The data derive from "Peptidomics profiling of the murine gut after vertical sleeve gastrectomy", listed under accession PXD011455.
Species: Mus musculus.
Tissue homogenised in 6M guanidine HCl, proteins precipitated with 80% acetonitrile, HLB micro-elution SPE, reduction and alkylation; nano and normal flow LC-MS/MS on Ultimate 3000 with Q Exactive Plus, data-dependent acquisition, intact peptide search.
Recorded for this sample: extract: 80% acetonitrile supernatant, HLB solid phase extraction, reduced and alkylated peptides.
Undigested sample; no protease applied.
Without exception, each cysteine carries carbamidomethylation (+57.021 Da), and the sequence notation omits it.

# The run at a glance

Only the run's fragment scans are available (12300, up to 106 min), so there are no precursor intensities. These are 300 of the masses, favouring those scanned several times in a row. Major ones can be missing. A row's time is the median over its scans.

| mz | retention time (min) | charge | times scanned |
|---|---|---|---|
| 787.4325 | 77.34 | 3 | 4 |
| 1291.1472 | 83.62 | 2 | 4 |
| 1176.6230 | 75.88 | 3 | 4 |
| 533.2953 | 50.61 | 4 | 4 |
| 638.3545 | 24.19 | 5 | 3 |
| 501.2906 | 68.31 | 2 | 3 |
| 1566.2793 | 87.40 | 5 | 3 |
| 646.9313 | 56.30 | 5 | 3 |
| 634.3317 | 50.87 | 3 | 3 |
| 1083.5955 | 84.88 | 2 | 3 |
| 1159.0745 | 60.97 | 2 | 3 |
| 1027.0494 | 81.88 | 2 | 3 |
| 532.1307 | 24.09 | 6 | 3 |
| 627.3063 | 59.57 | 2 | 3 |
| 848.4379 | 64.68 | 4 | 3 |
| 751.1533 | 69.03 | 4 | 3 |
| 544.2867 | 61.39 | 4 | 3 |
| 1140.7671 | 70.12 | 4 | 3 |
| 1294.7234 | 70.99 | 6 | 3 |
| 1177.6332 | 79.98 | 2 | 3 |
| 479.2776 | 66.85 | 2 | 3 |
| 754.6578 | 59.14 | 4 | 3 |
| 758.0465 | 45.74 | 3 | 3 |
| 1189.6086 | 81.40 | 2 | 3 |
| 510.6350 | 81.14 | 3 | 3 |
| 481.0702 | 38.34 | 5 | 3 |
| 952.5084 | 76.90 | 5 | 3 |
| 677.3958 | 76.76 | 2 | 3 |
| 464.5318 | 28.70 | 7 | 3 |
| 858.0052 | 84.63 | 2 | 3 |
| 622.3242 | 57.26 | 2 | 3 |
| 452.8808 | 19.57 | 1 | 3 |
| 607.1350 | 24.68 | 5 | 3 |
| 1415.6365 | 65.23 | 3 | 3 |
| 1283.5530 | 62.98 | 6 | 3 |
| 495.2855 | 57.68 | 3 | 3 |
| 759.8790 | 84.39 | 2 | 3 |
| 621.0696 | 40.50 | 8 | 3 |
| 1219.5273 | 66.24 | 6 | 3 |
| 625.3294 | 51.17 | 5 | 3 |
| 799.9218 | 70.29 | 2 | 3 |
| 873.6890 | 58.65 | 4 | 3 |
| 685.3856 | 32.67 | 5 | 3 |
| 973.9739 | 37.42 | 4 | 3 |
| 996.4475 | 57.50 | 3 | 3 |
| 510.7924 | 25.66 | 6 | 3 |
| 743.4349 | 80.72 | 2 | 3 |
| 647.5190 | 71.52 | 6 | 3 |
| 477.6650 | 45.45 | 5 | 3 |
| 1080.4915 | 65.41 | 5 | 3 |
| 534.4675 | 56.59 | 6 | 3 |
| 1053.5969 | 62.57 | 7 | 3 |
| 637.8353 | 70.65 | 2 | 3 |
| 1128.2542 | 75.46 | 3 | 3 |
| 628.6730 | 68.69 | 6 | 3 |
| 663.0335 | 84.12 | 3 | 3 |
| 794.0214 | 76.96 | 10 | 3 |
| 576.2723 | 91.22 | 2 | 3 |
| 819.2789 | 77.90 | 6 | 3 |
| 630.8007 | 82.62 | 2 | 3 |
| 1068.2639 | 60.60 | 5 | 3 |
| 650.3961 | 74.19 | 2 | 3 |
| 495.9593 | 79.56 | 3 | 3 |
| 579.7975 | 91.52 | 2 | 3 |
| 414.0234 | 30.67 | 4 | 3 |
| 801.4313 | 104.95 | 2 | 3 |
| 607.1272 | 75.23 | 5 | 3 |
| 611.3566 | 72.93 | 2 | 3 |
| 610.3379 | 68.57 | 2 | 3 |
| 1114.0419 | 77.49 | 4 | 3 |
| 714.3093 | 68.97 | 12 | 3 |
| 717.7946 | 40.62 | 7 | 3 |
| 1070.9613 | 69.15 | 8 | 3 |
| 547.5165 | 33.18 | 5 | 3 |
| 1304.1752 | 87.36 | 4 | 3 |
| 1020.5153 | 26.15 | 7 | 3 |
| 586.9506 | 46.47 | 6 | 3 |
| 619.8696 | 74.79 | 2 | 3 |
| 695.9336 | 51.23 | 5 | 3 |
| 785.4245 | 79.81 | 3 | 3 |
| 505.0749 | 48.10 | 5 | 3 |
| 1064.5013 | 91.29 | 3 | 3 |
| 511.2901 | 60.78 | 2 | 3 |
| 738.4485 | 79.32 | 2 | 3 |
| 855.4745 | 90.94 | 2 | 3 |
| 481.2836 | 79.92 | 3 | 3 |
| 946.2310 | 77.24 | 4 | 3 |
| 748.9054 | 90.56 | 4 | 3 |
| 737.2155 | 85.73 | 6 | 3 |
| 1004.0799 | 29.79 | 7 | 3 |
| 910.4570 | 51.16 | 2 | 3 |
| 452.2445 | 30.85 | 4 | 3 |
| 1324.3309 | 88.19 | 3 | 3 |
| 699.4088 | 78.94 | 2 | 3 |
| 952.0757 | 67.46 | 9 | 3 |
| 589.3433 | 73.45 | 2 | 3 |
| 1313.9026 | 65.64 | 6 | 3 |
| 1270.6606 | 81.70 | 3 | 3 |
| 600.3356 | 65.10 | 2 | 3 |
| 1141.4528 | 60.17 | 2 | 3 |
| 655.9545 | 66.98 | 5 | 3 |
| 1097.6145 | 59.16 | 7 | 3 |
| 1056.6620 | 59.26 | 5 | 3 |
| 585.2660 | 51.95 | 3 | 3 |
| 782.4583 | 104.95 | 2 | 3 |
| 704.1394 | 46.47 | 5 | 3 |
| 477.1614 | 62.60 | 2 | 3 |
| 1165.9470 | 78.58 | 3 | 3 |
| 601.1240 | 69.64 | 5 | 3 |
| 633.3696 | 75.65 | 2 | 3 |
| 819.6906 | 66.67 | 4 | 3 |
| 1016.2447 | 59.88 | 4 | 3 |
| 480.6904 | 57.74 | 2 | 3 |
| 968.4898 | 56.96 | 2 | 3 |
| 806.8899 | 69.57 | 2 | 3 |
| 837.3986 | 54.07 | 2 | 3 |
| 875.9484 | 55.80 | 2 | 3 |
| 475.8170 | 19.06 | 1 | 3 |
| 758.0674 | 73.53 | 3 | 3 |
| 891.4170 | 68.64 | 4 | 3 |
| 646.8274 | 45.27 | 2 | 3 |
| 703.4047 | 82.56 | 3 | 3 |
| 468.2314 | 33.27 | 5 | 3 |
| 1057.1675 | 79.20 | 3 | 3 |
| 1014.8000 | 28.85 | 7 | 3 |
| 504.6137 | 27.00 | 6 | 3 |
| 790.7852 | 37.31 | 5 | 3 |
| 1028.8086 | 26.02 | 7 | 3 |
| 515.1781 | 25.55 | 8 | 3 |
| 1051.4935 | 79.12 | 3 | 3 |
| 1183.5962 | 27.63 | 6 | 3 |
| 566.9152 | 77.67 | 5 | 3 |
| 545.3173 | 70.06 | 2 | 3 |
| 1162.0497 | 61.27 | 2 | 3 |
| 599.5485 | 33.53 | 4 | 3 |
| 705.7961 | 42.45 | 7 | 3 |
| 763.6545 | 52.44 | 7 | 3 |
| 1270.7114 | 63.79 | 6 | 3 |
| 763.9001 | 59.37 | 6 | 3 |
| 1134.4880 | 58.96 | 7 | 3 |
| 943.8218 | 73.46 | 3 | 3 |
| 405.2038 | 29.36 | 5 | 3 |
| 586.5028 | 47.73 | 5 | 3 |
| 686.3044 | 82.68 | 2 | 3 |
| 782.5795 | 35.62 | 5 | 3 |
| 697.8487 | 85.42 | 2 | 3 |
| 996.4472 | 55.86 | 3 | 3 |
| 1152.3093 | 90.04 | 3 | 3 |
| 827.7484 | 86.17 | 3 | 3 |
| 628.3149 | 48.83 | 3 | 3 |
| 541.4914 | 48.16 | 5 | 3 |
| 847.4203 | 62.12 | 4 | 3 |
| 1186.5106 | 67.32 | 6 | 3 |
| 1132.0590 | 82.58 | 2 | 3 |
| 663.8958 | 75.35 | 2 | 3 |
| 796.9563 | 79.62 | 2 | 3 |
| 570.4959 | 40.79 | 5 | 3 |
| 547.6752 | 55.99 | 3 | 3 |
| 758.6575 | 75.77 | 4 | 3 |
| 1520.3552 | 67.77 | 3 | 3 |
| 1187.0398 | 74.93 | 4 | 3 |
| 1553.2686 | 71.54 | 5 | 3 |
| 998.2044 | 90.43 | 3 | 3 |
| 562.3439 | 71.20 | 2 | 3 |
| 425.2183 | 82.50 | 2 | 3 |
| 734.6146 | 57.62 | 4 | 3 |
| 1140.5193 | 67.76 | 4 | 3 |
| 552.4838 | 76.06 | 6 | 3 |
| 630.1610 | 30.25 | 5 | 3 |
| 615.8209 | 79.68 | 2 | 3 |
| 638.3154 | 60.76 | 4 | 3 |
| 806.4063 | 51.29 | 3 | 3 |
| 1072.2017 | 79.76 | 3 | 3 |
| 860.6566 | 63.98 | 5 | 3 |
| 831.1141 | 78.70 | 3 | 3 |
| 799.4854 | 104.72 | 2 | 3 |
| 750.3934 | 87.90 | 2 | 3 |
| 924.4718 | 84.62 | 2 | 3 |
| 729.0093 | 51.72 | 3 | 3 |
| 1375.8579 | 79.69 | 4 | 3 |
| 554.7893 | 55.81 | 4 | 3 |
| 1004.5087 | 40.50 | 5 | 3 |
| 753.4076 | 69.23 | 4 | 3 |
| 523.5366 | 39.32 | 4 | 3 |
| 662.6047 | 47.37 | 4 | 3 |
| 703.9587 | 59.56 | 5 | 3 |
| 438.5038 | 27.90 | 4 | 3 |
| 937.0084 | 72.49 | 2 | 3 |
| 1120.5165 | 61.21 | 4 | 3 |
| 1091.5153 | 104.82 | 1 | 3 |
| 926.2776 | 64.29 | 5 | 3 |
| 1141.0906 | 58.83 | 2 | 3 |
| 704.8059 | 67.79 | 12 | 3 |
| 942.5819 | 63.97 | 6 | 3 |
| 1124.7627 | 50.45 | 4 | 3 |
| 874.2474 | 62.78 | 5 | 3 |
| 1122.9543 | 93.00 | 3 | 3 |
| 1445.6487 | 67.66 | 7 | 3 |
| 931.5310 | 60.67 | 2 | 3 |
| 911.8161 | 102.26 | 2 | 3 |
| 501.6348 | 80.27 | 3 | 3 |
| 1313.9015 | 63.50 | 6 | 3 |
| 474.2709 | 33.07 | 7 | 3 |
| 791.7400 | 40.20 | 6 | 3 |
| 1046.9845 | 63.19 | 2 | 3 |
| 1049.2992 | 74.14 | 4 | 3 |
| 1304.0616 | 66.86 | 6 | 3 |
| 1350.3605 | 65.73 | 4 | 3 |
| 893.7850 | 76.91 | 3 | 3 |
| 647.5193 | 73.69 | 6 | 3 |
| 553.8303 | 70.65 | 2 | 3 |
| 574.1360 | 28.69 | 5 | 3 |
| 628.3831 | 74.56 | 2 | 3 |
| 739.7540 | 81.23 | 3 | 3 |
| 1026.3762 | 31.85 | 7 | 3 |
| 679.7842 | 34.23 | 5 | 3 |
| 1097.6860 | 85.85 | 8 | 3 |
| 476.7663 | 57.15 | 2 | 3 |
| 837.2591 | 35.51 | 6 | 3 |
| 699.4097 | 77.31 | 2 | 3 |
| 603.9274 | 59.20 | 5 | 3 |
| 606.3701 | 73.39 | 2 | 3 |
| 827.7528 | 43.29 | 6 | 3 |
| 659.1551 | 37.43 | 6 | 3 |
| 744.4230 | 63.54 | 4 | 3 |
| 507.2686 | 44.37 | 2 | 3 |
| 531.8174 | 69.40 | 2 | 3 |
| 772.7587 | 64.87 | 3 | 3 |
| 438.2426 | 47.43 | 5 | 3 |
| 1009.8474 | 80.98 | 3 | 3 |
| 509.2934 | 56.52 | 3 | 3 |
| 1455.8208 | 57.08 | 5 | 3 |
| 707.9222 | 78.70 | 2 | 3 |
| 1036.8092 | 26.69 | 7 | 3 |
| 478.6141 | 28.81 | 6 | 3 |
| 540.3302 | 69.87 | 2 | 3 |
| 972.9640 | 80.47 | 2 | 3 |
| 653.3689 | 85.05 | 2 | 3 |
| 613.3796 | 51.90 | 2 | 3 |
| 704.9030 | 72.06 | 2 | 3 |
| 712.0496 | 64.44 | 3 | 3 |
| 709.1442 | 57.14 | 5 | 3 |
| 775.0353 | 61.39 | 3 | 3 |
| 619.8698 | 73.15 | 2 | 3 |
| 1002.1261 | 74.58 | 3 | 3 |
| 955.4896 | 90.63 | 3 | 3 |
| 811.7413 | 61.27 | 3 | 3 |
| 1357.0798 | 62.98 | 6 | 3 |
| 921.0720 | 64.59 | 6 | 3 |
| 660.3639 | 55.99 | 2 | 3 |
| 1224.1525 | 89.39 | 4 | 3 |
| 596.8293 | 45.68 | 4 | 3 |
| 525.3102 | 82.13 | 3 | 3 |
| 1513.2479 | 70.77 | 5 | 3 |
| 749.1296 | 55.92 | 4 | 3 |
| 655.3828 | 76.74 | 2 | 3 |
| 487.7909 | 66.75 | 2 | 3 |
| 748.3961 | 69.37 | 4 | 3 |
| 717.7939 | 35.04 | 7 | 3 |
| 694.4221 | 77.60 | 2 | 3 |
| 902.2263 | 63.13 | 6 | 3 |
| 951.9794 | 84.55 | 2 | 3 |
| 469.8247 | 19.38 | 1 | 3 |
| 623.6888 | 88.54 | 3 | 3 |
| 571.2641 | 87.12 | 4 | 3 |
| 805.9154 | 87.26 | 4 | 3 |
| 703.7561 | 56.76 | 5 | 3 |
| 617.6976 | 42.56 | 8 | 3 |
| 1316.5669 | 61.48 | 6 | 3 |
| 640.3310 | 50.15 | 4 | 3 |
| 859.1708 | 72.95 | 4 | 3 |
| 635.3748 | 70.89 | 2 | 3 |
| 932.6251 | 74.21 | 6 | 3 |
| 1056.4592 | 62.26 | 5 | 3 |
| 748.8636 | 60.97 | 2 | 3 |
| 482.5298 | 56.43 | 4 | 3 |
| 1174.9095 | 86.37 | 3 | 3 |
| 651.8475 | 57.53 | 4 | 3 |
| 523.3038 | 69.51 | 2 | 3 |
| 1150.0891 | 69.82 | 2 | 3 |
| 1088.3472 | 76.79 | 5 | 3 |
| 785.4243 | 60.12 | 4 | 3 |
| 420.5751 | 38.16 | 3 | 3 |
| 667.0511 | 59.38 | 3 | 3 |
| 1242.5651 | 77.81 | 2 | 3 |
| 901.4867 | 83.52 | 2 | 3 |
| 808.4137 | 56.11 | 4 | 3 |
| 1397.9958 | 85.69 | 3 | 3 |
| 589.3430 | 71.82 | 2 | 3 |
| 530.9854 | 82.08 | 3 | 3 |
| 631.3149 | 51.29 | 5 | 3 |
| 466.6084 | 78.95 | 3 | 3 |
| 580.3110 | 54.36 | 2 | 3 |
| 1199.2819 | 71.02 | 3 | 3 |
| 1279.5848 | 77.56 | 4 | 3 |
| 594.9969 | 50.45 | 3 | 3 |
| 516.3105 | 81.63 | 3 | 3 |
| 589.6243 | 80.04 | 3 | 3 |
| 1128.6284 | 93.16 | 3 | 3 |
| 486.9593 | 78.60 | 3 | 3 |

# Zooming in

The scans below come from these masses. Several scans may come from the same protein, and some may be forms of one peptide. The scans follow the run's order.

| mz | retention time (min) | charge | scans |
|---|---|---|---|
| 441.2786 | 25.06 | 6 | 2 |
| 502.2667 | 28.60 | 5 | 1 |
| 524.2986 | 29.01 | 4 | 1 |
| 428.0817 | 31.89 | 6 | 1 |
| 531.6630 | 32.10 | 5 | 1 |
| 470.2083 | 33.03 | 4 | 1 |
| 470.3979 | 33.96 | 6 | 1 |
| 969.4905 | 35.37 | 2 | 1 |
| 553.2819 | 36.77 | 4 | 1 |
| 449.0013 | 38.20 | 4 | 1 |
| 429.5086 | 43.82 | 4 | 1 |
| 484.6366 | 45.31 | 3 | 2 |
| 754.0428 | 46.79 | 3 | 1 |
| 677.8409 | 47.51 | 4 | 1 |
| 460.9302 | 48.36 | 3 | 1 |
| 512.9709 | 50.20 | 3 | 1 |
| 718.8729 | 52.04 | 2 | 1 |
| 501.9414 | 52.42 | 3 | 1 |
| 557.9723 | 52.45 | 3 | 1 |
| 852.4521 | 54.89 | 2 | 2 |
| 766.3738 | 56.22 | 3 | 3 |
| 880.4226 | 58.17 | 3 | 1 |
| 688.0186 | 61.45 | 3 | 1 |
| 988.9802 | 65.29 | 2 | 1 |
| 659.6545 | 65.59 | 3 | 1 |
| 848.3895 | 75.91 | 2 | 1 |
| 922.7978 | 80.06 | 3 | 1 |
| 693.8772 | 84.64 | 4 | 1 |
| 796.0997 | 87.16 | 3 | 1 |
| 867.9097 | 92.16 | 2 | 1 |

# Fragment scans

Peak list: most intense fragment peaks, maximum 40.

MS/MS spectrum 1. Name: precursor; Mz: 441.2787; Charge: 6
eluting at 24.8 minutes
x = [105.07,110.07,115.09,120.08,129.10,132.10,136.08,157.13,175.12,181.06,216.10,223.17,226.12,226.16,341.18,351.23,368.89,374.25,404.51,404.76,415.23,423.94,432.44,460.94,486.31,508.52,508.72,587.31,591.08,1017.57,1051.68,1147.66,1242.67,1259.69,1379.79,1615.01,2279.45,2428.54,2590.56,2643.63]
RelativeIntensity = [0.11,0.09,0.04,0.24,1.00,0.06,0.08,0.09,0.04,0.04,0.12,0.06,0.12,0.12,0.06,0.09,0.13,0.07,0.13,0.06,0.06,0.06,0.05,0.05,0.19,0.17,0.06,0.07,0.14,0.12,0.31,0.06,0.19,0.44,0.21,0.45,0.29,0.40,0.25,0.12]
Ions assigned:
ion	m/z
y1 +R	175.12
y3 +KA	374.25
y9	1051.68
y9+++	351.23
y15	1615.01
b2 +SQ	216.10
internal PGA	226.12
F immonium	120.08
Matches: {"SQFPKAKLKPGAPLKPKLNPKKAR": 0.60}

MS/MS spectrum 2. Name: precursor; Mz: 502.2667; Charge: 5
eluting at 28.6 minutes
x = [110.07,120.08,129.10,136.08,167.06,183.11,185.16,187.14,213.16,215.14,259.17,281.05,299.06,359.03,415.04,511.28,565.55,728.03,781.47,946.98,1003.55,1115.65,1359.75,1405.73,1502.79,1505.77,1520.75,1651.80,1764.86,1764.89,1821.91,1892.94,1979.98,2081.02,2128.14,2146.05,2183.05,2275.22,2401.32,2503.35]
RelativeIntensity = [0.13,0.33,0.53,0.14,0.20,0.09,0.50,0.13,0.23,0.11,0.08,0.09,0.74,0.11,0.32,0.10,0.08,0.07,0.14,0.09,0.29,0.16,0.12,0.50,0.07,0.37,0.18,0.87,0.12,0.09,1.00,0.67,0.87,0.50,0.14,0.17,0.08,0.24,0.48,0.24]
Ions assigned:
ion	m/z
y12	1405.73
y13 +D	1520.75
y14 +M	1651.80
y15 +I	1764.89
y16 +G	1821.91
y17 +A	1892.94
y17++	946.98
y18 +S	1979.98
y19 +T	2081.02
y20+++ +T	728.03
b2 +IV	213.16
y1-H2O	129.10
a2	185.16
internal LT-CO	187.14
internal LT	215.14
H immonium	110.07
Matches: {"IVLTTSAGIMDHEEARRKHTGGK": 0.90}

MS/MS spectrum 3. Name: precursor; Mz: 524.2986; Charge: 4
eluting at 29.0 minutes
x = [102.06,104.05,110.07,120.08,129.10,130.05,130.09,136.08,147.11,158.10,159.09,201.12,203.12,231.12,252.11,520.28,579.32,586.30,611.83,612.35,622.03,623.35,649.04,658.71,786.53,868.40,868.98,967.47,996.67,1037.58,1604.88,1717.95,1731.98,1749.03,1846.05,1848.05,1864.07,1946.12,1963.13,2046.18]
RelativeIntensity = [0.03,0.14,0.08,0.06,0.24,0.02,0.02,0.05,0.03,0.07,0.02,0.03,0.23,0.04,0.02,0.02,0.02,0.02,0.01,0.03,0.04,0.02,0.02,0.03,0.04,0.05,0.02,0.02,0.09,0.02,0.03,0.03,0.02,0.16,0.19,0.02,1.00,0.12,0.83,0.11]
Ions assigned:
ion	m/z
y1 +K	147.11
y6	786.53
y8 +PL	996.67
y14	1749.03
y15 +D	1864.07
y15+++	622.03
y16 +V	1963.13
b2 +MV	231.12
y1-H2O	129.10
y1-NH3	130.09
y15-H2O	1846.05
y16-NH3	1946.12
a2	203.12
M immonium	104.05
W immonium	159.09
Matches: {"MVDNWRPAQPLKNRKIK": 0.90}

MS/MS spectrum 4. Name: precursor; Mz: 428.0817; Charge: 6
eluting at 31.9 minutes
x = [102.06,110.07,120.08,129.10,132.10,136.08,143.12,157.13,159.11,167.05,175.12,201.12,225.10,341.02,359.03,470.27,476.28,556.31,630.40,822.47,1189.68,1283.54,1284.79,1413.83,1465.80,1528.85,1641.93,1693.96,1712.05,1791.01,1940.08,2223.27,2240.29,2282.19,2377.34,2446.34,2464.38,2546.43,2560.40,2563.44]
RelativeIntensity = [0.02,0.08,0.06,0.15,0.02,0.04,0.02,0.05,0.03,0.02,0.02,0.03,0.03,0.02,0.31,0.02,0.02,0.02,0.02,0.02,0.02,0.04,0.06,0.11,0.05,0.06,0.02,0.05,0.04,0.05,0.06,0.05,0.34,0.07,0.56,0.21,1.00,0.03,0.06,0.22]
Ions assigned:
ion	m/z
y1 +R	175.12
y5	630.40
y10	1284.79
y11 +E	1413.83
y12 +D	1528.85
y13 +L	1641.93
y18	2240.29
y19 +H	2377.34
y20 +S	2464.38
y18-NH3	2223.27
y20-H2O	2446.34
a2	159.11
precursor	2563.44
internal SH	225.10
E immonium	102.06
H immonium	110.07
Matches: {"VSHNVRTKLDELKRQEVSRLR": 0.90}

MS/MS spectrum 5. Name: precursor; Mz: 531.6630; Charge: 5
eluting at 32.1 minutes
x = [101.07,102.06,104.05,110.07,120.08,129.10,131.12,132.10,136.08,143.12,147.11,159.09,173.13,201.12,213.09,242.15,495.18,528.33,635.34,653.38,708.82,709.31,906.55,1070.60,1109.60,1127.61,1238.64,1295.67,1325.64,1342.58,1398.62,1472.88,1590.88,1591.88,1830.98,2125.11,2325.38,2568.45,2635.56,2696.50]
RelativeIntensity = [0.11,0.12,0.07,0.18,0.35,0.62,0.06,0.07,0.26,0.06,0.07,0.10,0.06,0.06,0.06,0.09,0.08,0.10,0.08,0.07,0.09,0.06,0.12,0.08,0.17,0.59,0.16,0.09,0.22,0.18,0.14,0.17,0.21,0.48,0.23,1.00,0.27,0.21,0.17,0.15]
Ions assigned:
ion	m/z
y1 +K	147.11
y9	1070.60
y10 +G	1127.61
b2 +IQ	242.15
b11	1342.58
y1-H2O	129.10
y10-H2O	1109.60
y11-NH3	1238.64
y12-NH3	1295.67
Q immonium	101.07
E immonium	102.06
H immonium	110.07
F immonium	120.08
W immonium	159.09
Matches: {"IQFHFHWGSSDGQGSEHTVNKKK": 0.60}

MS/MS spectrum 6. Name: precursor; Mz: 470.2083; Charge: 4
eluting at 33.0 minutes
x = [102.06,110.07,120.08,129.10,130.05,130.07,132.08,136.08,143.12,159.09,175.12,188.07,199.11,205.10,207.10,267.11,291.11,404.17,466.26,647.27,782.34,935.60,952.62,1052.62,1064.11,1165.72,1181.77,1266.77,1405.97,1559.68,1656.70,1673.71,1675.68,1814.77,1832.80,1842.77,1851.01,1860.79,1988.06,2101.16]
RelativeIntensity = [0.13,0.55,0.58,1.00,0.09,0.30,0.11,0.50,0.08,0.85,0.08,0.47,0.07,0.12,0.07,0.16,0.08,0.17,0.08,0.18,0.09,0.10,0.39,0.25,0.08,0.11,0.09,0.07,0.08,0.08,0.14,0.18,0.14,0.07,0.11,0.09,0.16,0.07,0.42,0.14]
Ions assigned:
ion	m/z
y1 +W	205.10
b1 +[Acetyl]-S	130.05
b2 +H	267.11
b3 +H	404.17
b5 +WG	647.27
b13	1559.68
b14 +N	1673.71
b14-NH3	1656.70
a1	102.06
H immonium	110.07
Y immonium	136.08
W immonium	159.09
Matches: {"[Acetyl]-SHHWGYSKHNGPENW": 0.90}

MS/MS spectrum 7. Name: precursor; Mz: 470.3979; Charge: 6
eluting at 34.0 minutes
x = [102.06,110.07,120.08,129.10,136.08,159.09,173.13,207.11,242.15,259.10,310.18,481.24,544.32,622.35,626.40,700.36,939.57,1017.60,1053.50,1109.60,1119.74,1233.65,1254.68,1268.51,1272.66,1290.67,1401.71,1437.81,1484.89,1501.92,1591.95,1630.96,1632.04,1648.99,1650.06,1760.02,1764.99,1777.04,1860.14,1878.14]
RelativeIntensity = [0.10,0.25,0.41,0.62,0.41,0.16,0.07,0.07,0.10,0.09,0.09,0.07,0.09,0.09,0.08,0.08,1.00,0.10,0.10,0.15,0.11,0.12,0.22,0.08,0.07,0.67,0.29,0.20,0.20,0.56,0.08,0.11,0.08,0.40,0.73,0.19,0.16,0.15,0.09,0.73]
Ions assigned:
ion	m/z
y2 +KY	310.18
y10	1233.65
y11 +G	1290.67
b2 +IQ	242.15
b8	1053.50
y11-H2O	1272.66
y12-NH3	1401.71
E immonium	102.06
H immonium	110.07
F immonium	120.08
Y immonium	136.08
W immonium	159.09
Matches: {"IQFHFHWGSSDGQGSEHTVNKKKY": 0.90}

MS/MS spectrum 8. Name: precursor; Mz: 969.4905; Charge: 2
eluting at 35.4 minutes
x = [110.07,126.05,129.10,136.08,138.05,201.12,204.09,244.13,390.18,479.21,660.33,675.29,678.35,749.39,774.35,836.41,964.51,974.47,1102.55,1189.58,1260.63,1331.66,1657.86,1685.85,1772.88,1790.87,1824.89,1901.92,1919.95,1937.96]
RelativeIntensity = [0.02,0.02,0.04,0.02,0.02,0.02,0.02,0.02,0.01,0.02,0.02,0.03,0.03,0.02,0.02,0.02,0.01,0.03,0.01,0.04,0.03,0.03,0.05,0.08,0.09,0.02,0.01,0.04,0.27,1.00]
Ions assigned:
ion	m/z
y3 +HSF	390.18
y6 +NNG	675.29
y7 +V	774.35
y9 +SI	974.47
y10 +K	1102.55
y11 +S	1189.58
y12 +A	1260.63
y13 +A	1331.66
y17	1824.89
b2 +IS	201.12
b4 +YD	479.21
b6 +KA	678.35
b7 +A	749.39
b8 +S	836.41
b9 +K	964.51
b16	1685.85
b17 +S	1772.88
b6-H2O	660.33
a16	1657.86
precursor	1937.96
H immonium	110.07
Y immonium	136.08
Matches: {"ISYDKAASKSIVNNGHSF": 0.99}

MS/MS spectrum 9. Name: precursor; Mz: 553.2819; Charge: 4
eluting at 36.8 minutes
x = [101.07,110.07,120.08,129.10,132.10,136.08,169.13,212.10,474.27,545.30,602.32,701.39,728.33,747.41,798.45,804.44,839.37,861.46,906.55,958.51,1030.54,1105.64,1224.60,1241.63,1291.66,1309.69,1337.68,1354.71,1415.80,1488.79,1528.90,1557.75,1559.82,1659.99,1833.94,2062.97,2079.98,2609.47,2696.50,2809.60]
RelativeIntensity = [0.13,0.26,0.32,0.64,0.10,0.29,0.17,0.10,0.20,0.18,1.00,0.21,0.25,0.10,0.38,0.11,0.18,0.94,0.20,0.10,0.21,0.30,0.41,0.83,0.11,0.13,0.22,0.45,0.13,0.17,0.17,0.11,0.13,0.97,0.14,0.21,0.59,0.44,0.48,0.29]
Ions assigned:
ion	m/z
y1 +L	132.10
y6	728.33
b9	1030.54
b11 +PN	1241.63
b12 +L	1354.71
b16	1833.94
y7-NH3	839.37
b11-NH3	1224.60
b12-NH3	1337.68
Q immonium	101.07
H immonium	110.07
Matches: {"KAKMDAKQEPNLQVDHMNL": 0.90}

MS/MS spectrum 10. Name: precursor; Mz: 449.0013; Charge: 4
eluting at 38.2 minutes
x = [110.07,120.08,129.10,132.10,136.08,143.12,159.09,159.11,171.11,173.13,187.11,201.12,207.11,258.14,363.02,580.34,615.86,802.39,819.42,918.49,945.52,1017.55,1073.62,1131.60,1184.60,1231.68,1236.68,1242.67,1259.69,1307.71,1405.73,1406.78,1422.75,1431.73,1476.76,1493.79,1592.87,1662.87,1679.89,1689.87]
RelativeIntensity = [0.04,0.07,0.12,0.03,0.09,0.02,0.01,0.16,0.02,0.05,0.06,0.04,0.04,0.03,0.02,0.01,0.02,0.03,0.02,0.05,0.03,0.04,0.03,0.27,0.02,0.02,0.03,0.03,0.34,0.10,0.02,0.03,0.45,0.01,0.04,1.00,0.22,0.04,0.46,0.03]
Ions assigned:
ion	m/z
y7	819.42
y8 +V	918.49
y9 +V	1017.55
y10 +N	1131.60
y11 +K	1259.69
y12 +Y	1422.75
y13 +A	1493.79
y14 +V	1592.87
y15 +S	1679.89
b2 +LS	201.12
y7-NH3	802.39
y11-NH3	1242.67
y12-NH3	1405.73
y13-NH3	1476.76
y15-NH3	1662.87
a2	173.13
internal VA-CO	143.12
internal SV-CO	159.11
internal VA	171.11
internal SV	187.11
internal SVA	258.14
Y immonium	136.08
W immonium	159.09
Matches: {"LSVAYKNVVGARRSSW": 0.99}

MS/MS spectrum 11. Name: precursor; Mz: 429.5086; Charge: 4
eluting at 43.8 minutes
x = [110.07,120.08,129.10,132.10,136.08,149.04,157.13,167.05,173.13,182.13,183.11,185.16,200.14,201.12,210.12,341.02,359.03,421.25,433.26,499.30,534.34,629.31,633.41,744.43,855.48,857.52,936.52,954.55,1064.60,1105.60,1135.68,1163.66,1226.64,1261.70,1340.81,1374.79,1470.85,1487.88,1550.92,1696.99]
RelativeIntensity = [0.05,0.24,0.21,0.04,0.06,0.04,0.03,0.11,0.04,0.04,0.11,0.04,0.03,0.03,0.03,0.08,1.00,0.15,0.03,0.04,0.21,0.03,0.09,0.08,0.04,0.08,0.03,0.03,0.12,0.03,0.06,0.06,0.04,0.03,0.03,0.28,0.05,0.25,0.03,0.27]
Ions assigned:
ion	m/z
y3 +VRF	421.25
y4 +I	534.34
y5 +V	633.41
y9	1105.60
y10 +R	1261.70
y11 +I	1374.79
y12 +L	1487.88
y12++	744.43
y12-NH3	1470.85
b2-H2O	210.12
b8-H2O	936.52
b9-H2O	1064.60
b10-H2O	1163.66
a2	200.14
F immonium	120.08
Matches: {"QVLIRPCSKVIVRF": 0.99}

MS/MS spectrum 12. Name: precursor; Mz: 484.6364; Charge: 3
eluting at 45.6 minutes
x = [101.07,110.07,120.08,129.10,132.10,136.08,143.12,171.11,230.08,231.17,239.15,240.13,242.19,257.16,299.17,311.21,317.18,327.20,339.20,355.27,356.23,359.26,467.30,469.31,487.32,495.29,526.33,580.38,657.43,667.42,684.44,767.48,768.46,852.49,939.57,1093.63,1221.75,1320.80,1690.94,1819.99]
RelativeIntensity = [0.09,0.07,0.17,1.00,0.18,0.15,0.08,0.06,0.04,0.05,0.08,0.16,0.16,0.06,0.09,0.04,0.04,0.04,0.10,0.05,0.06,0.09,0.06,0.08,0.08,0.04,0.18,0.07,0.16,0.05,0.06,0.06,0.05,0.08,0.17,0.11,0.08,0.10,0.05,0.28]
Ions assigned:
ion	m/z
y1 +L	132.10
y2 +V	231.17
y3 +K	359.26
y4 +Q	487.32
y6 +GL	657.43
b2 +LK	242.19
b3 +I	355.27
b6 +GPA	580.38
b7 +S	667.42
b9 +QG	852.49
b11 +LQ	1093.63
b13 +KV	1320.80
y7-NH3	768.46
internal QGL	299.17
internal IGPA	339.20
internal QKV	356.23
Matches: {"LKIGPASQGLQKVL": 0.99}

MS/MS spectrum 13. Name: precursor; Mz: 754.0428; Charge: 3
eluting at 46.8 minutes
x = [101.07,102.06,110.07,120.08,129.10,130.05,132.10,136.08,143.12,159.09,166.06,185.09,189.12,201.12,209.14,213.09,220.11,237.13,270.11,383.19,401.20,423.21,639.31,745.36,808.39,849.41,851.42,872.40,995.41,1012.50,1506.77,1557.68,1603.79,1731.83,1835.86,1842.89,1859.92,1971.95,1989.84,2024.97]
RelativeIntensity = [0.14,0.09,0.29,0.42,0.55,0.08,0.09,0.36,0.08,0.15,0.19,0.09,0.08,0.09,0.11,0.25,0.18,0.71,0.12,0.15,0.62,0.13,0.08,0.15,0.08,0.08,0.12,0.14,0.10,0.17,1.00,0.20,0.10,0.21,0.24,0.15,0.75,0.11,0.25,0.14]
Ions assigned:
ion	m/z
y1 +L	132.10
y2 +G	189.12
y4 +PD	401.20
y18++	1012.50
b2 +VH	237.13
b3 +W	423.21
b14	1603.79
b15 +Q	1731.83
b16 +Q	1859.92
y4-H2O	383.19
y6-H2O	639.31
b16-NH3	1842.89
a2	209.14
internal PD-CO	185.09
internal PD	213.09
internal PDG	270.11
Q immonium	101.07
H immonium	110.07
F immonium	120.08
Y immonium	136.08
W immonium	159.09
Matches: {"VHWNTKYGDFGKAVQQPDGL": 0.90}

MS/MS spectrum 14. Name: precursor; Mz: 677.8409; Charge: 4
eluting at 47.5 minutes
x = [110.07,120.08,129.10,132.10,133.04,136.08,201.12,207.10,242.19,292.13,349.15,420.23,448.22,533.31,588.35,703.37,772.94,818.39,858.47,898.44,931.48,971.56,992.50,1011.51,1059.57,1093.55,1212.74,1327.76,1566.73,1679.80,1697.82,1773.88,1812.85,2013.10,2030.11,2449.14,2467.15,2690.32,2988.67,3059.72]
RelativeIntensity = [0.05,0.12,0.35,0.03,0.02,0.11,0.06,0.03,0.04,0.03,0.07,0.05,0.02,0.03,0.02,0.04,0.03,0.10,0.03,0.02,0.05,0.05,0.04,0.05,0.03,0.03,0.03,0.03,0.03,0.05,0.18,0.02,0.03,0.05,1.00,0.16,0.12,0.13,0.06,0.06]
Ions assigned:
ion	m/z
y1 +L	132.10
y8	992.50
y9 +T	1093.55
y14	1697.82
y15 +D	1812.85
y20	2467.15
b2 +LK	242.19
b8	1011.51
y14-H2O	1679.80
y20-H2O	2449.14
H immonium	110.07
F immonium	120.08
Matches: {"LKQFEHLDPQNQHTFEARDLEL": 0.90}

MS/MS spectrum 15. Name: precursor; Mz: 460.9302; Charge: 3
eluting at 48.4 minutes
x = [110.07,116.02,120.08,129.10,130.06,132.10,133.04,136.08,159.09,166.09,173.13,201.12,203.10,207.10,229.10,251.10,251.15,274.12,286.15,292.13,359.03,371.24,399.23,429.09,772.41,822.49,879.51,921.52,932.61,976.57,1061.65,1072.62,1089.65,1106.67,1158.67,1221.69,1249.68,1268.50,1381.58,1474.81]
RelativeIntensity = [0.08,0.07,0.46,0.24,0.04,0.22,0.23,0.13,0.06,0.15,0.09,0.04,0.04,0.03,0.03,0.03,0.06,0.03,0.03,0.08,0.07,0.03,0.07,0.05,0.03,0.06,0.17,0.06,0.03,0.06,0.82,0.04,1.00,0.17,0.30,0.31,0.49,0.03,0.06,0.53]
Ions assigned:
ion	m/z
y1 +L	132.10
y2 +C	292.13
y7	772.41
b2 +ER	286.15
b3 +L	399.23
b7	822.49
b8 +G	879.51
b9 +P	976.57
b10 +L	1089.65
b11 +C	1249.68
y2-H2O	274.12
b10-NH3	1072.62
a3	371.24
a10	1061.65
a11	1221.69
C(cam) immonium	133.04
Matches: {"ERLPIGRGPLCL": 0.99}

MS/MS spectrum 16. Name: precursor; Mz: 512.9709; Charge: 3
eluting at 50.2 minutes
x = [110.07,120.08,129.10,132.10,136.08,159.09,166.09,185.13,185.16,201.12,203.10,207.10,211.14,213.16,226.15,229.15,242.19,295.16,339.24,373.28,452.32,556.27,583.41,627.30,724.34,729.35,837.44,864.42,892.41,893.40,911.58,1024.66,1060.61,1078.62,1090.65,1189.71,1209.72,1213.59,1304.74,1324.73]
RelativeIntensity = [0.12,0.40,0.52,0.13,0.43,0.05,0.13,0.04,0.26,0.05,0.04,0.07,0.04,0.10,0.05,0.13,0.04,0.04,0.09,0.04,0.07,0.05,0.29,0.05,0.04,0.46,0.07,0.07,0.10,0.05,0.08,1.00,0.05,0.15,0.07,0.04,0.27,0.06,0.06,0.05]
Ions assigned:
ion	m/z
y1 +L	132.10
y3 +KI	373.28
y5 +PL	583.41
y12	1209.72
y13 +D	1324.73
b2 +IV	213.16
a2	185.16
Matches: {"IVDPKDAGSAPLKIL": 0.90}

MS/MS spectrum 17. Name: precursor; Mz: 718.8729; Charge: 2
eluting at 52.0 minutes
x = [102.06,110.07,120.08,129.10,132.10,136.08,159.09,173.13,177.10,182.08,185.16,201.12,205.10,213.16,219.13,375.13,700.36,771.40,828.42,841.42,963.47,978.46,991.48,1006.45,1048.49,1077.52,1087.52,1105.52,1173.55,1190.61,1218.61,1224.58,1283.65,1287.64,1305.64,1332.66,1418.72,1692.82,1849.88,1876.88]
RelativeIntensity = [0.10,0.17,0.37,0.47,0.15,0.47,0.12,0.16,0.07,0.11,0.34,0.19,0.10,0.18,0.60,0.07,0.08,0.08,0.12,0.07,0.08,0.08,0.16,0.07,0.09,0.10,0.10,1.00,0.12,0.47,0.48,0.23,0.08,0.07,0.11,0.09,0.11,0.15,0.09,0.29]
Ions assigned:
ion	m/z
y1 +L	132.10
y2 +S	219.13
y12	1224.58
b2 +IV	213.16
b6	700.36
b7 +A	771.40
b8 +G	828.42
b9 +Y	991.48
b10 +G	1048.49
b11 +G	1105.52
b12 +I	1218.61
b13 +S	1305.64
y2-H2O	201.12
b11-H2O	1087.52
b13-H2O	1287.64
a2	185.16
a12	1190.61
Y immonium	136.08
Matches: {"IVDTRDAGYGGISL": 0.99}

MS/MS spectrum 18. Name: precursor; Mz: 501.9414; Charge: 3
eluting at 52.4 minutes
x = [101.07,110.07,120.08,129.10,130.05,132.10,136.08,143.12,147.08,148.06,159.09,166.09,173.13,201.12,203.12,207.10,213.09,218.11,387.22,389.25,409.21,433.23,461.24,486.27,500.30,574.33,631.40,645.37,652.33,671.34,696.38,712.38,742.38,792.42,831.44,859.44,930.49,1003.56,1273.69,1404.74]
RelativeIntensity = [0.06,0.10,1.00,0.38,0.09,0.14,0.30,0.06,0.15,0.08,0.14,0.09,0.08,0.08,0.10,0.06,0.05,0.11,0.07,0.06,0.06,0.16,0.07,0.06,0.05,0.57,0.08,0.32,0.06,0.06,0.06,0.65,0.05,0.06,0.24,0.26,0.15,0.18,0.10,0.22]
Ions assigned:
ion	m/z
y1 +L	132.10
y3 +TR	389.25
y5 +AN	574.33
y6 +A	645.37
y7 +F	792.42
y11	1273.69
y12 +M	1404.74
b3 +VMR	387.22
b4 +I	500.30
b6 +PD	712.38
b7 +F	859.44
b8 +A	930.49
y4-NH3	486.27
a2	203.12
internal PD	213.09
F immonium	120.08
Matches: {"VMRIPDFAANTRL": 0.99}

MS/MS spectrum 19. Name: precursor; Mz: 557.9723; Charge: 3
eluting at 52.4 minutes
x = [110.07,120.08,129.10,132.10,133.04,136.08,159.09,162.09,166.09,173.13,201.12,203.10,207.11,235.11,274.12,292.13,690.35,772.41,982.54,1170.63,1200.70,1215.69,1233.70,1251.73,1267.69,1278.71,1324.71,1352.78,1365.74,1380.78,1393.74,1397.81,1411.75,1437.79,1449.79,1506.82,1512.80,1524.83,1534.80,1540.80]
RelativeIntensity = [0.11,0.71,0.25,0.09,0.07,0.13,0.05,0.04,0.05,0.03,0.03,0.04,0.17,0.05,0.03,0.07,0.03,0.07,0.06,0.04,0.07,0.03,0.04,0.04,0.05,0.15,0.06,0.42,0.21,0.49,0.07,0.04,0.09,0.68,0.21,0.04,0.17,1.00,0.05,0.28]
Against scan 15, this peptide measures about 291.13 Da heavier. Recurring here: that scan's y1 and y7. Moved by the same mass: scan 15's b3 to 690.35 (b6 here), b8 to 1170.63 (b11 here), b9 to 1267.69 (b12 here), b10 to 1380.78 (b13 here), b11 to 1540.80 (b14 here).
Ions assigned:
ion	m/z
y1 +L	132.10
y7	772.41
y9 +PI	982.54
y11 +RL	1251.73
y13 +GE	1437.79
y14 +S	1524.83
b2 +FS	235.11
b3 +G	292.13
b6 +ERL	690.35
b11	1170.63
b12 +P	1267.69
b13 +L	1380.78
b14 +C	1540.80
y14-H2O	1506.82
b3-H2O	274.12
a2	207.11
a13	1352.78
a14	1512.80
F immonium	120.08
C(cam) immonium	133.04
Matches: {"FSGERLPIGRGPLCL": 0.99}

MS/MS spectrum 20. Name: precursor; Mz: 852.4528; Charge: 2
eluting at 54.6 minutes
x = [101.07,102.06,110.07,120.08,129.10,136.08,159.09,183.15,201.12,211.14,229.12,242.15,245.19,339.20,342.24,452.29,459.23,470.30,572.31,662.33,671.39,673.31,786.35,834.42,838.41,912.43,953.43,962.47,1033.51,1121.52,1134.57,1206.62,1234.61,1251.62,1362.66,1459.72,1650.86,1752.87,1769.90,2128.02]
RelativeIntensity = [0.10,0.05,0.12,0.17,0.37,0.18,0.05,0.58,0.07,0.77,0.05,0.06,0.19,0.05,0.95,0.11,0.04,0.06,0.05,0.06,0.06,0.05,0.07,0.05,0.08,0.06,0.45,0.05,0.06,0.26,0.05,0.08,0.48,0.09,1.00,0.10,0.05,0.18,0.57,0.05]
Ions assigned:
ion	m/z
y2 +LL	245.19
y3 +P	342.24
y4 +Q	470.30
b2 +ID	229.12
b8	838.41
b9 +D	953.43
b11 +PA	1121.52
b12 +L	1234.61
b13 +Q	1362.66
b14 +P	1459.72
y4-H2O	452.29
a2	201.12
a12	1206.62
internal PL-CO	183.15
internal PL	211.14
internal LQ	242.15
internal LQP	339.20
Q immonium	101.07
H immonium	110.07
Matches: {"IDTATAQHDPALQPLL": 0.90}

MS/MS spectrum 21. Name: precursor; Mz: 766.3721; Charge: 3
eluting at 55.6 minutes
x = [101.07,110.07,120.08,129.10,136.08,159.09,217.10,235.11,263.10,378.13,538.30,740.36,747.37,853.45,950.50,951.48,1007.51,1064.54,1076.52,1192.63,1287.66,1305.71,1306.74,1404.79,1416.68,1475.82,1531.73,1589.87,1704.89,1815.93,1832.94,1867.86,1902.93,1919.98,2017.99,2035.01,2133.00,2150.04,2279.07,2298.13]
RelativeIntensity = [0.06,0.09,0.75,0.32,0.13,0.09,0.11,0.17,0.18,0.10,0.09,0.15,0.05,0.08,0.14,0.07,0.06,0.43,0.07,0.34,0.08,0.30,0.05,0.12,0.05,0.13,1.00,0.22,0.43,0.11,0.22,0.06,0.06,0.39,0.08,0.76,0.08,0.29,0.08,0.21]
Ions assigned:
ion	m/z
y4	538.30
y6 +SD	740.36
y7 +L	853.45
y8 +P	950.50
y9 +G	1007.51
y10 +G	1064.54
y11 +K	1192.63
y12 +L	1305.71
y13 +V	1404.79
y14 +A	1475.82
y15 +N	1589.87
y16 +D	1704.89
y17 +Q	1832.94
y18 +S	1919.98
y19 +D	2035.01
y20 +D	2150.04
b2 +FD	263.10
b3 +D	378.13
y17-NH3	1815.93
y18-H2O++	951.48
y19-NH3	2017.99
y20-NH3	2133.00
a2	235.11
F immonium	120.08
Y immonium	136.08
Matches: {"FDDSQDNAVLKGGPLSDSYRL": 0.99}

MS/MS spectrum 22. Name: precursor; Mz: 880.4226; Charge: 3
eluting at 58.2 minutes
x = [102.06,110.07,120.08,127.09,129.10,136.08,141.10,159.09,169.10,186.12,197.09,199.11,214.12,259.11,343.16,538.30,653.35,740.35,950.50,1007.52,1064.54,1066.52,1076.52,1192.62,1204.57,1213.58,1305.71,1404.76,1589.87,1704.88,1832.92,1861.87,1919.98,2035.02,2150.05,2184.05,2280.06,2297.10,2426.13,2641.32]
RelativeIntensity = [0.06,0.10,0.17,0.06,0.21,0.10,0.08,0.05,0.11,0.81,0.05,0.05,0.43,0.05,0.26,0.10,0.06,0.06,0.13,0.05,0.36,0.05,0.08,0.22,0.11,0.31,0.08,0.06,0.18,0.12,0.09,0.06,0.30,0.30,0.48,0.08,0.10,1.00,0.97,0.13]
Compared with scan 21, this peptide measures about 342.15 Da heavier. Recurring here: that scan's y12, y13, y15, y16, y17, y18, y19 and y20.
Ions assigned:
ion	m/z
y4	538.30
y6 +SD	740.35
y8 +PL	950.50
y9 +G	1007.52
y10 +G	1064.54
y11 +K	1192.62
y12 +L	1305.71
y13 +V	1404.76
y15 +NA	1589.87
y16 +D	1704.88
y17 +Q	1832.92
y18 +S	1919.98
y19 +D	2035.02
y20 +D	2150.05
y21 +F	2297.10
y22 +E	2426.13
y22++	1213.58
b2 +NV	214.12
b3 +E	343.16
y20-H2O++	1066.52
y21-NH3	2280.06
y22-H2O++	1204.57
b2-NH3	197.09
a2	186.12
E immonium	102.06
F immonium	120.08
Y immonium	136.08
Matches: {"NVEFDDSQDNAVLKGGPLSDSYRL": 0.99}

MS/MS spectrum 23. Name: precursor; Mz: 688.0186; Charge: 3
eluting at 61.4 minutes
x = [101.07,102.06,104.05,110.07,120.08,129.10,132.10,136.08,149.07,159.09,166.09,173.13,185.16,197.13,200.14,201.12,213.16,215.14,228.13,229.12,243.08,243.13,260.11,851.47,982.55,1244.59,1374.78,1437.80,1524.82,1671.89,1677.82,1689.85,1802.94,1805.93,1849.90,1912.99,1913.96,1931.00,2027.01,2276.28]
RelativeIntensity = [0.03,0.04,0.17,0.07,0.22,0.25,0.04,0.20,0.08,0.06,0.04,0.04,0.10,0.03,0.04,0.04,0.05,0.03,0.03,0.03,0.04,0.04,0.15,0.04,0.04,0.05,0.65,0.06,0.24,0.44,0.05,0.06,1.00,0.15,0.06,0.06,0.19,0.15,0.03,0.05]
Relative to scan 19, the neutral mass is about 390.14 Da heavier. The peaks in common include that scan's y1, y9, y13 and y14.
Ions assigned:
ion	m/z
y1 +L	132.10
y9	982.55
y13	1437.80
y14 +S	1524.82
y15 +F	1671.89
y16 +M	1802.94
y17 +Q	1931.00
b2 +MQ	260.11
y17-H2O	1912.99
y17-NH3	1913.96
b2-NH3	243.08
Q immonium	101.07
E immonium	102.06
M immonium	104.05
F immonium	120.08
Matches: {"MQMFSGERLPIGRGPLCL": 0.90}

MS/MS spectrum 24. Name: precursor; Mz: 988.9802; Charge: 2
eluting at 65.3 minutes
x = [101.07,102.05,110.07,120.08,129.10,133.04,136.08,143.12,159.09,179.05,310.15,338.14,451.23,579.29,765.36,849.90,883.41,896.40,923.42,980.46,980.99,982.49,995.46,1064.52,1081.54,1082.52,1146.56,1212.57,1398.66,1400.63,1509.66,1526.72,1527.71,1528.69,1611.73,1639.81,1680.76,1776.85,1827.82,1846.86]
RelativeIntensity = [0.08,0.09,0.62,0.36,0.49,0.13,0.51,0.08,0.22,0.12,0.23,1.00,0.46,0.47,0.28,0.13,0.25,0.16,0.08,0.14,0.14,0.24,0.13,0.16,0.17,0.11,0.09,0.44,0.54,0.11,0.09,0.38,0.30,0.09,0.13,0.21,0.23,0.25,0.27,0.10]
Ions assigned:
ion	m/z
y7	883.41
y8 +V	982.49
y9 +V	1081.54
y10 +M	1212.57
y11 +W	1398.66
y12 +Q	1526.72
y13 +L	1639.81
y14 +H	1776.85
b3 +[Acetyl]-SAH	338.14
b4 +L	451.23
b5 +Q	579.29
b6 +W	765.36
b7 +M	896.40
b8 +V	995.46
b13	1611.73
b14++ +S	849.90
b15++ +F	923.42
y9-NH3	1064.52
y12-NH3	1509.66
b14-H2O	1680.76
b15-H2O	1827.82
a1	102.05
a3	310.15
precursor-NH3++	980.46
Q immonium	101.07
H immonium	110.07
F immonium	120.08
C(cam) immonium	133.04
W immonium	159.09
Matches: {"[Acetyl]-SAHLQWMVVRNCSSFL": 0.99}

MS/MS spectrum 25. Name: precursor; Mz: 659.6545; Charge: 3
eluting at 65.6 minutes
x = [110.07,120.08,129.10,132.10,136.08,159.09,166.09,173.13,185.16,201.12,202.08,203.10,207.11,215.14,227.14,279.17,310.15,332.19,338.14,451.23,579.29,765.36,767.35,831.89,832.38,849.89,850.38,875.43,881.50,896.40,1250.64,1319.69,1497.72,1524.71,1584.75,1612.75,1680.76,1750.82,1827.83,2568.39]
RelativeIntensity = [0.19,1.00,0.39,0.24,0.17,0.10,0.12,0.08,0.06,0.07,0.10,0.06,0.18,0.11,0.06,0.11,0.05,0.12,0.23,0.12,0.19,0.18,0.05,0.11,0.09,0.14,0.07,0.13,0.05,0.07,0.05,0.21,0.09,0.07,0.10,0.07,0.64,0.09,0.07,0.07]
Same neutral mass as scan 24, in a different charge state and at about the same time. Recurring here: scan 24's b3, b4, b5, b6, b7 and b14++.
Ions assigned:
ion	m/z
y1 +L	132.10
y2 +F	279.17
b3 +[Acetyl]-SAH	338.14
b4 +L	451.23
b5 +Q	579.29
b6 +W	765.36
b7 +M	896.40
b10 +VVR	1250.64
b12 +NC	1524.71
b14++ +SS	849.89
b14-H2O	1680.76
b15-H2O	1827.83
a3	310.15
H immonium	110.07
F immonium	120.08
W immonium	159.09
Matches: {"[Acetyl]-SAHLQWMVVRNCSSFL": 0.99}

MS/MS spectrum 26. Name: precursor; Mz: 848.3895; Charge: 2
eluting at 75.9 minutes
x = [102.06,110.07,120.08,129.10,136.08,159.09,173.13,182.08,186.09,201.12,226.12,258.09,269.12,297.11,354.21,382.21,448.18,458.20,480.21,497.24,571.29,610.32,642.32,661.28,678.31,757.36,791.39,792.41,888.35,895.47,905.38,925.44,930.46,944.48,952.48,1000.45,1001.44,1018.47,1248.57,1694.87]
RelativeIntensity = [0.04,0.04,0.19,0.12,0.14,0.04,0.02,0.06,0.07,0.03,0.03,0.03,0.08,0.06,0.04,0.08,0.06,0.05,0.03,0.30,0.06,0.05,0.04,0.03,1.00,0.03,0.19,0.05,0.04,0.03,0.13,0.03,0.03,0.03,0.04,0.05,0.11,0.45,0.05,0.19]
Ions assigned:
ion	m/z
y1 +Y	182.08
y2 +D	297.11
y6	678.31
y7 +L	791.39
b2 +AN	186.09
b4 +FD	448.18
b8	905.38
b9 +L	1018.47
y6-NH3	661.28
b8-NH3	888.35
b9-H2O	1000.45
b9-NH3	1001.44
internal SL-CO	173.13
internal SL	201.12
internal PC	258.09
internal PGN	269.12
internal LPGN	382.21
internal PCSL	458.20
internal PGNLD	497.24
internal PCSLL	571.29
F immonium	120.08
Y immonium	136.08
Matches: {"ANFDPCSLLPGNLDY": 0.90}

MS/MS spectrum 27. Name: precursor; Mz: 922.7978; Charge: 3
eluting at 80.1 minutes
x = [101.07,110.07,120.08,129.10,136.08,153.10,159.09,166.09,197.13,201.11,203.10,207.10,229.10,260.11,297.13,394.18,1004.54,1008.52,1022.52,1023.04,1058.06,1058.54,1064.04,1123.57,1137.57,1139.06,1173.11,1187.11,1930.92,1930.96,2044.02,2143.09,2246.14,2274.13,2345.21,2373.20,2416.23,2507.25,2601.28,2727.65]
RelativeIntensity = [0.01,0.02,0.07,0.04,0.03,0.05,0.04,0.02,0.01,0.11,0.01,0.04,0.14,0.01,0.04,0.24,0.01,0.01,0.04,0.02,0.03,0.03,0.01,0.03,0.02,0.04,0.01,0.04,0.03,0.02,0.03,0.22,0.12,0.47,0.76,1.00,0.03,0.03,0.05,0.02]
Ions assigned:
ion	m/z
y1 +F	166.09
y2 +M	297.13
y3 +P	394.18
b2 +MQ	260.11
b18	2044.02
b18++	1022.52
b19 +V	2143.09
b20 +M	2274.13
b20++	1137.57
b21 +V	2373.20
b21++	1187.11
b23 +PM	2601.28
a20	2246.14
a21	2345.21
internal VP	197.13
internal PM-CO	201.11
internal PM	229.10
Q immonium	101.07
F immonium	120.08
Matches: {"MQMFSGERLPIGRGPLCLVMVPMF": 0.90}

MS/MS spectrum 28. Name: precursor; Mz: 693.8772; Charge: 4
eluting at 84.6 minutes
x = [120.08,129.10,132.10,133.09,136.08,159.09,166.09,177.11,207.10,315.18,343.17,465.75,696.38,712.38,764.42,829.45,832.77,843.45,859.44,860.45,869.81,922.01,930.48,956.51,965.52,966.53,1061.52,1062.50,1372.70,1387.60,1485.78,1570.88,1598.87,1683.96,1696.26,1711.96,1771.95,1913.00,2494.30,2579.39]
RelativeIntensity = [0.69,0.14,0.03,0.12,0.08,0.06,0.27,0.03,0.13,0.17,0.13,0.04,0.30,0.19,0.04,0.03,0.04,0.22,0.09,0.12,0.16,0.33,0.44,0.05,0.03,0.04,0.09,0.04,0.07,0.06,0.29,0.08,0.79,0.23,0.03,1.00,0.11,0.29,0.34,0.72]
Against scan 18, this peptide measures about 1268.68 Da heavier. The peaks in common include that scan's b6, b7 and b8.
Ions assigned:
ion	m/z
y1 +F	166.09
y6	696.38
y7 +F	843.45
y9 +MS	1061.52
y14++	829.45
y15 +N	1771.95
b6	712.38
b7 +F	859.44
b8 +A	930.48
b8++	465.75
b12	1372.70
b13 +L	1485.78
b14 +L	1598.87
b15 +I	1711.96
b16++ +M	922.01
b17++ +S	965.52
b22	2494.30
b23+++ +I	869.81
b17-NH3	1913.00
b17-H2O++	956.51
a14	1570.88
a15	1683.96
F immonium	120.08
Matches: {"VMRIPDFAANTRLLIMSFGRFGIF": 0.99}

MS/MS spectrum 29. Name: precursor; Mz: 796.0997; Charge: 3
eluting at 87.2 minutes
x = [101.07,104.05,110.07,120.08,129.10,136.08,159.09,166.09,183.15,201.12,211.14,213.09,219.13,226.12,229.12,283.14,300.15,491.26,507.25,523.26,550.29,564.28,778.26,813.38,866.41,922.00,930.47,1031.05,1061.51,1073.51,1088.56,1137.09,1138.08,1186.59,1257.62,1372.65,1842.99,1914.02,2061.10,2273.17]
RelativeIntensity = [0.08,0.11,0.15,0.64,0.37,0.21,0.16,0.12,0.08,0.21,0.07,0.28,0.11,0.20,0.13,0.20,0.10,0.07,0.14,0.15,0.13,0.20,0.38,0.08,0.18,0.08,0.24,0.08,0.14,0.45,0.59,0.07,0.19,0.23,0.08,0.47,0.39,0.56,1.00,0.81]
Ions assigned:
ion	m/z
y1 +F	166.09
y8	930.47
y9 +M	1061.51
y16	1842.99
y16++	922.00
y17 +A	1914.02
y18 +F	2061.10
y18++	1031.05
y19++ +D	1088.56
y20 +P	2273.17
y20++	1137.09
b2 +IP	211.14
b10++	550.29
a2	183.15
internal PD	213.09
M immonium	104.05
F immonium	120.08
Matches: {"IPDFAANTRLLIMSFGRFGIF": 0.90}

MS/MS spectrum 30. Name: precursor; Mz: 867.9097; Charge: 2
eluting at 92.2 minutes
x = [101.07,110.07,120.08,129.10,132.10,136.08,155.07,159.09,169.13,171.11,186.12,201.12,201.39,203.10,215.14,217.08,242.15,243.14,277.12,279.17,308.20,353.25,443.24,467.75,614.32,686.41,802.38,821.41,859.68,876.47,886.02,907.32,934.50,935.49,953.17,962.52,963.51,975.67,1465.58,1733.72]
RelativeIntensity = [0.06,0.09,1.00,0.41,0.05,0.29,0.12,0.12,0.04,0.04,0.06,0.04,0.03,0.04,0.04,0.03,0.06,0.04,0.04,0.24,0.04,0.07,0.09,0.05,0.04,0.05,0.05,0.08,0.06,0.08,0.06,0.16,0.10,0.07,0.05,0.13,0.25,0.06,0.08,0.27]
Ions assigned: none made
Matches: no peptide assigned

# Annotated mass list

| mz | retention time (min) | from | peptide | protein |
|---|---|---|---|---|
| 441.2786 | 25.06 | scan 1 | SQFPKAKLKPGAPLKPKLNPKKAR (uncertain) | Flnb, if the peptide is right |
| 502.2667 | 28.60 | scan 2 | IVLTTSAGIMDHEEARRKHTGGK | Rps15a |
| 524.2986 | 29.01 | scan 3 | MVDNWRPAQPLKNRKIK | Ca2 |
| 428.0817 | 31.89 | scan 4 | VSHNVRTKLDELKRQEVSRLR | Nucb1 |
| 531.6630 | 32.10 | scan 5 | IQFHFHWGSSDGQGSEHTVNKKK (uncertain) | Ca2, if the peptide is right |
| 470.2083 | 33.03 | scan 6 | [Acetyl]-SHHWGYSKHNGPENW | Ca2 |
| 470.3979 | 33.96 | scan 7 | IQFHFHWGSSDGQGSEHTVNKKKY | Ca2 |
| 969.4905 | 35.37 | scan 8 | ISYDKAASKSIVNNGHSF | Ca2 |
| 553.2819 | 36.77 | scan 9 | KAKMDAKQEPNLQVDHMNL | Nucb1 |
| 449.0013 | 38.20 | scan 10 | LSVAYKNVVGARRSSW | Ywhaz (or a close relative) |
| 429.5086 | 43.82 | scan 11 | QVLIRPCSKVIVRF | Rps15a |
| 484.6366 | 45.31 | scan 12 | LKIGPASQGLQKVL | Ca2 |
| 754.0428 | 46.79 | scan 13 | VHWNTKYGDFGKAVQQPDGL | Ca2 |
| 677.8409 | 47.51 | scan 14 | LKQFEHLDPQNQHTFEARDLEL | Nucb1 |
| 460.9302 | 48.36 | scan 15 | ERLPIGRGPLCL | Lacrein (Q66VB7) |
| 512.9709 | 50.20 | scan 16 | IVDPKDAGSAPLKIL | Flnb |
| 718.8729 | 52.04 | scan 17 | IVDTRDAGYGGISL | Flnb |
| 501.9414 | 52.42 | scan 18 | VMRIPDFAANTRL | Lacrein (Q66VB7) |
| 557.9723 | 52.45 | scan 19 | FSGERLPIGRGPLCL | Lacrein (Q66VB7) |
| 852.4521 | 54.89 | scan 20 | IDTATAQHDPALQPLL | Ca2 |
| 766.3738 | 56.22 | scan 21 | FDDSQDNAVLKGGPLSDSYRL | Ca2 |
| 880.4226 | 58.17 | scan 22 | NVEFDDSQDNAVLKGGPLSDSYRL | Ca2 |
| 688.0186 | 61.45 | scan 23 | MQMFSGERLPIGRGPLCL | Lacrein (Q66VB7) |
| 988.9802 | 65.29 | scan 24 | [Acetyl]-SAHLQWMVVRNCSSFL | Rpl28 |
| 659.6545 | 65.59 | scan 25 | [Acetyl]-SAHLQWMVVRNCSSFL | Rpl28 |
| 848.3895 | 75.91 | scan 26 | ANFDPCSLLPGNLDY | Ca2 |
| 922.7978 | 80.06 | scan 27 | MQMFSGERLPIGRGPLCLVMVPMF | Lacrein (Q66VB7) |
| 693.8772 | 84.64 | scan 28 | VMRIPDFAANTRLLIMSFGRFGIF | Lacrein (Q66VB7) |
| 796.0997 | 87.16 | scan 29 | IPDFAANTRLLIMSFGRFGIF | Lacrein (Q66VB7) |
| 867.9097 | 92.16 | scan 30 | unknown | - |

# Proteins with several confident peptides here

- Scans 2 and 11: 2 peptides of Small ribosomal subunit protein uS8 (Rps15a, P62245). These scans cover residues 24-37 and 102-124 of its 130 residues.
- Scans 3, 6, 7, 8, 12, 13, 20, 21, 22 and 26: 10 peptides of Carbonic anhydrase 2 (Ca2, P00920). These scans cover residues 2-16, 33-114, 121-140, 147-160, 176-190 and 240-256 of its 260 residues. Scan 5 may belong here too.
- Scans 4, 9 and 14: 3 peptides of Nucleobindin-1 (Nucb1, Q02819). These scans cover residues 91-111 and 115-155 of its 459 residues.
- Scans 15, 18, 19, 23, 27, 28 and 29: 7 peptides of Lacrein (Gm1553, Q66VB7). These scans cover residues 47-94 of its 94 residues.
- Scans 16 and 17: 2 peptides of Filamin-B (Flnb, Q80X90). These scans cover residues 669-683 and 2024-2037 of its 2602 residues. Scan 1 may belong here too.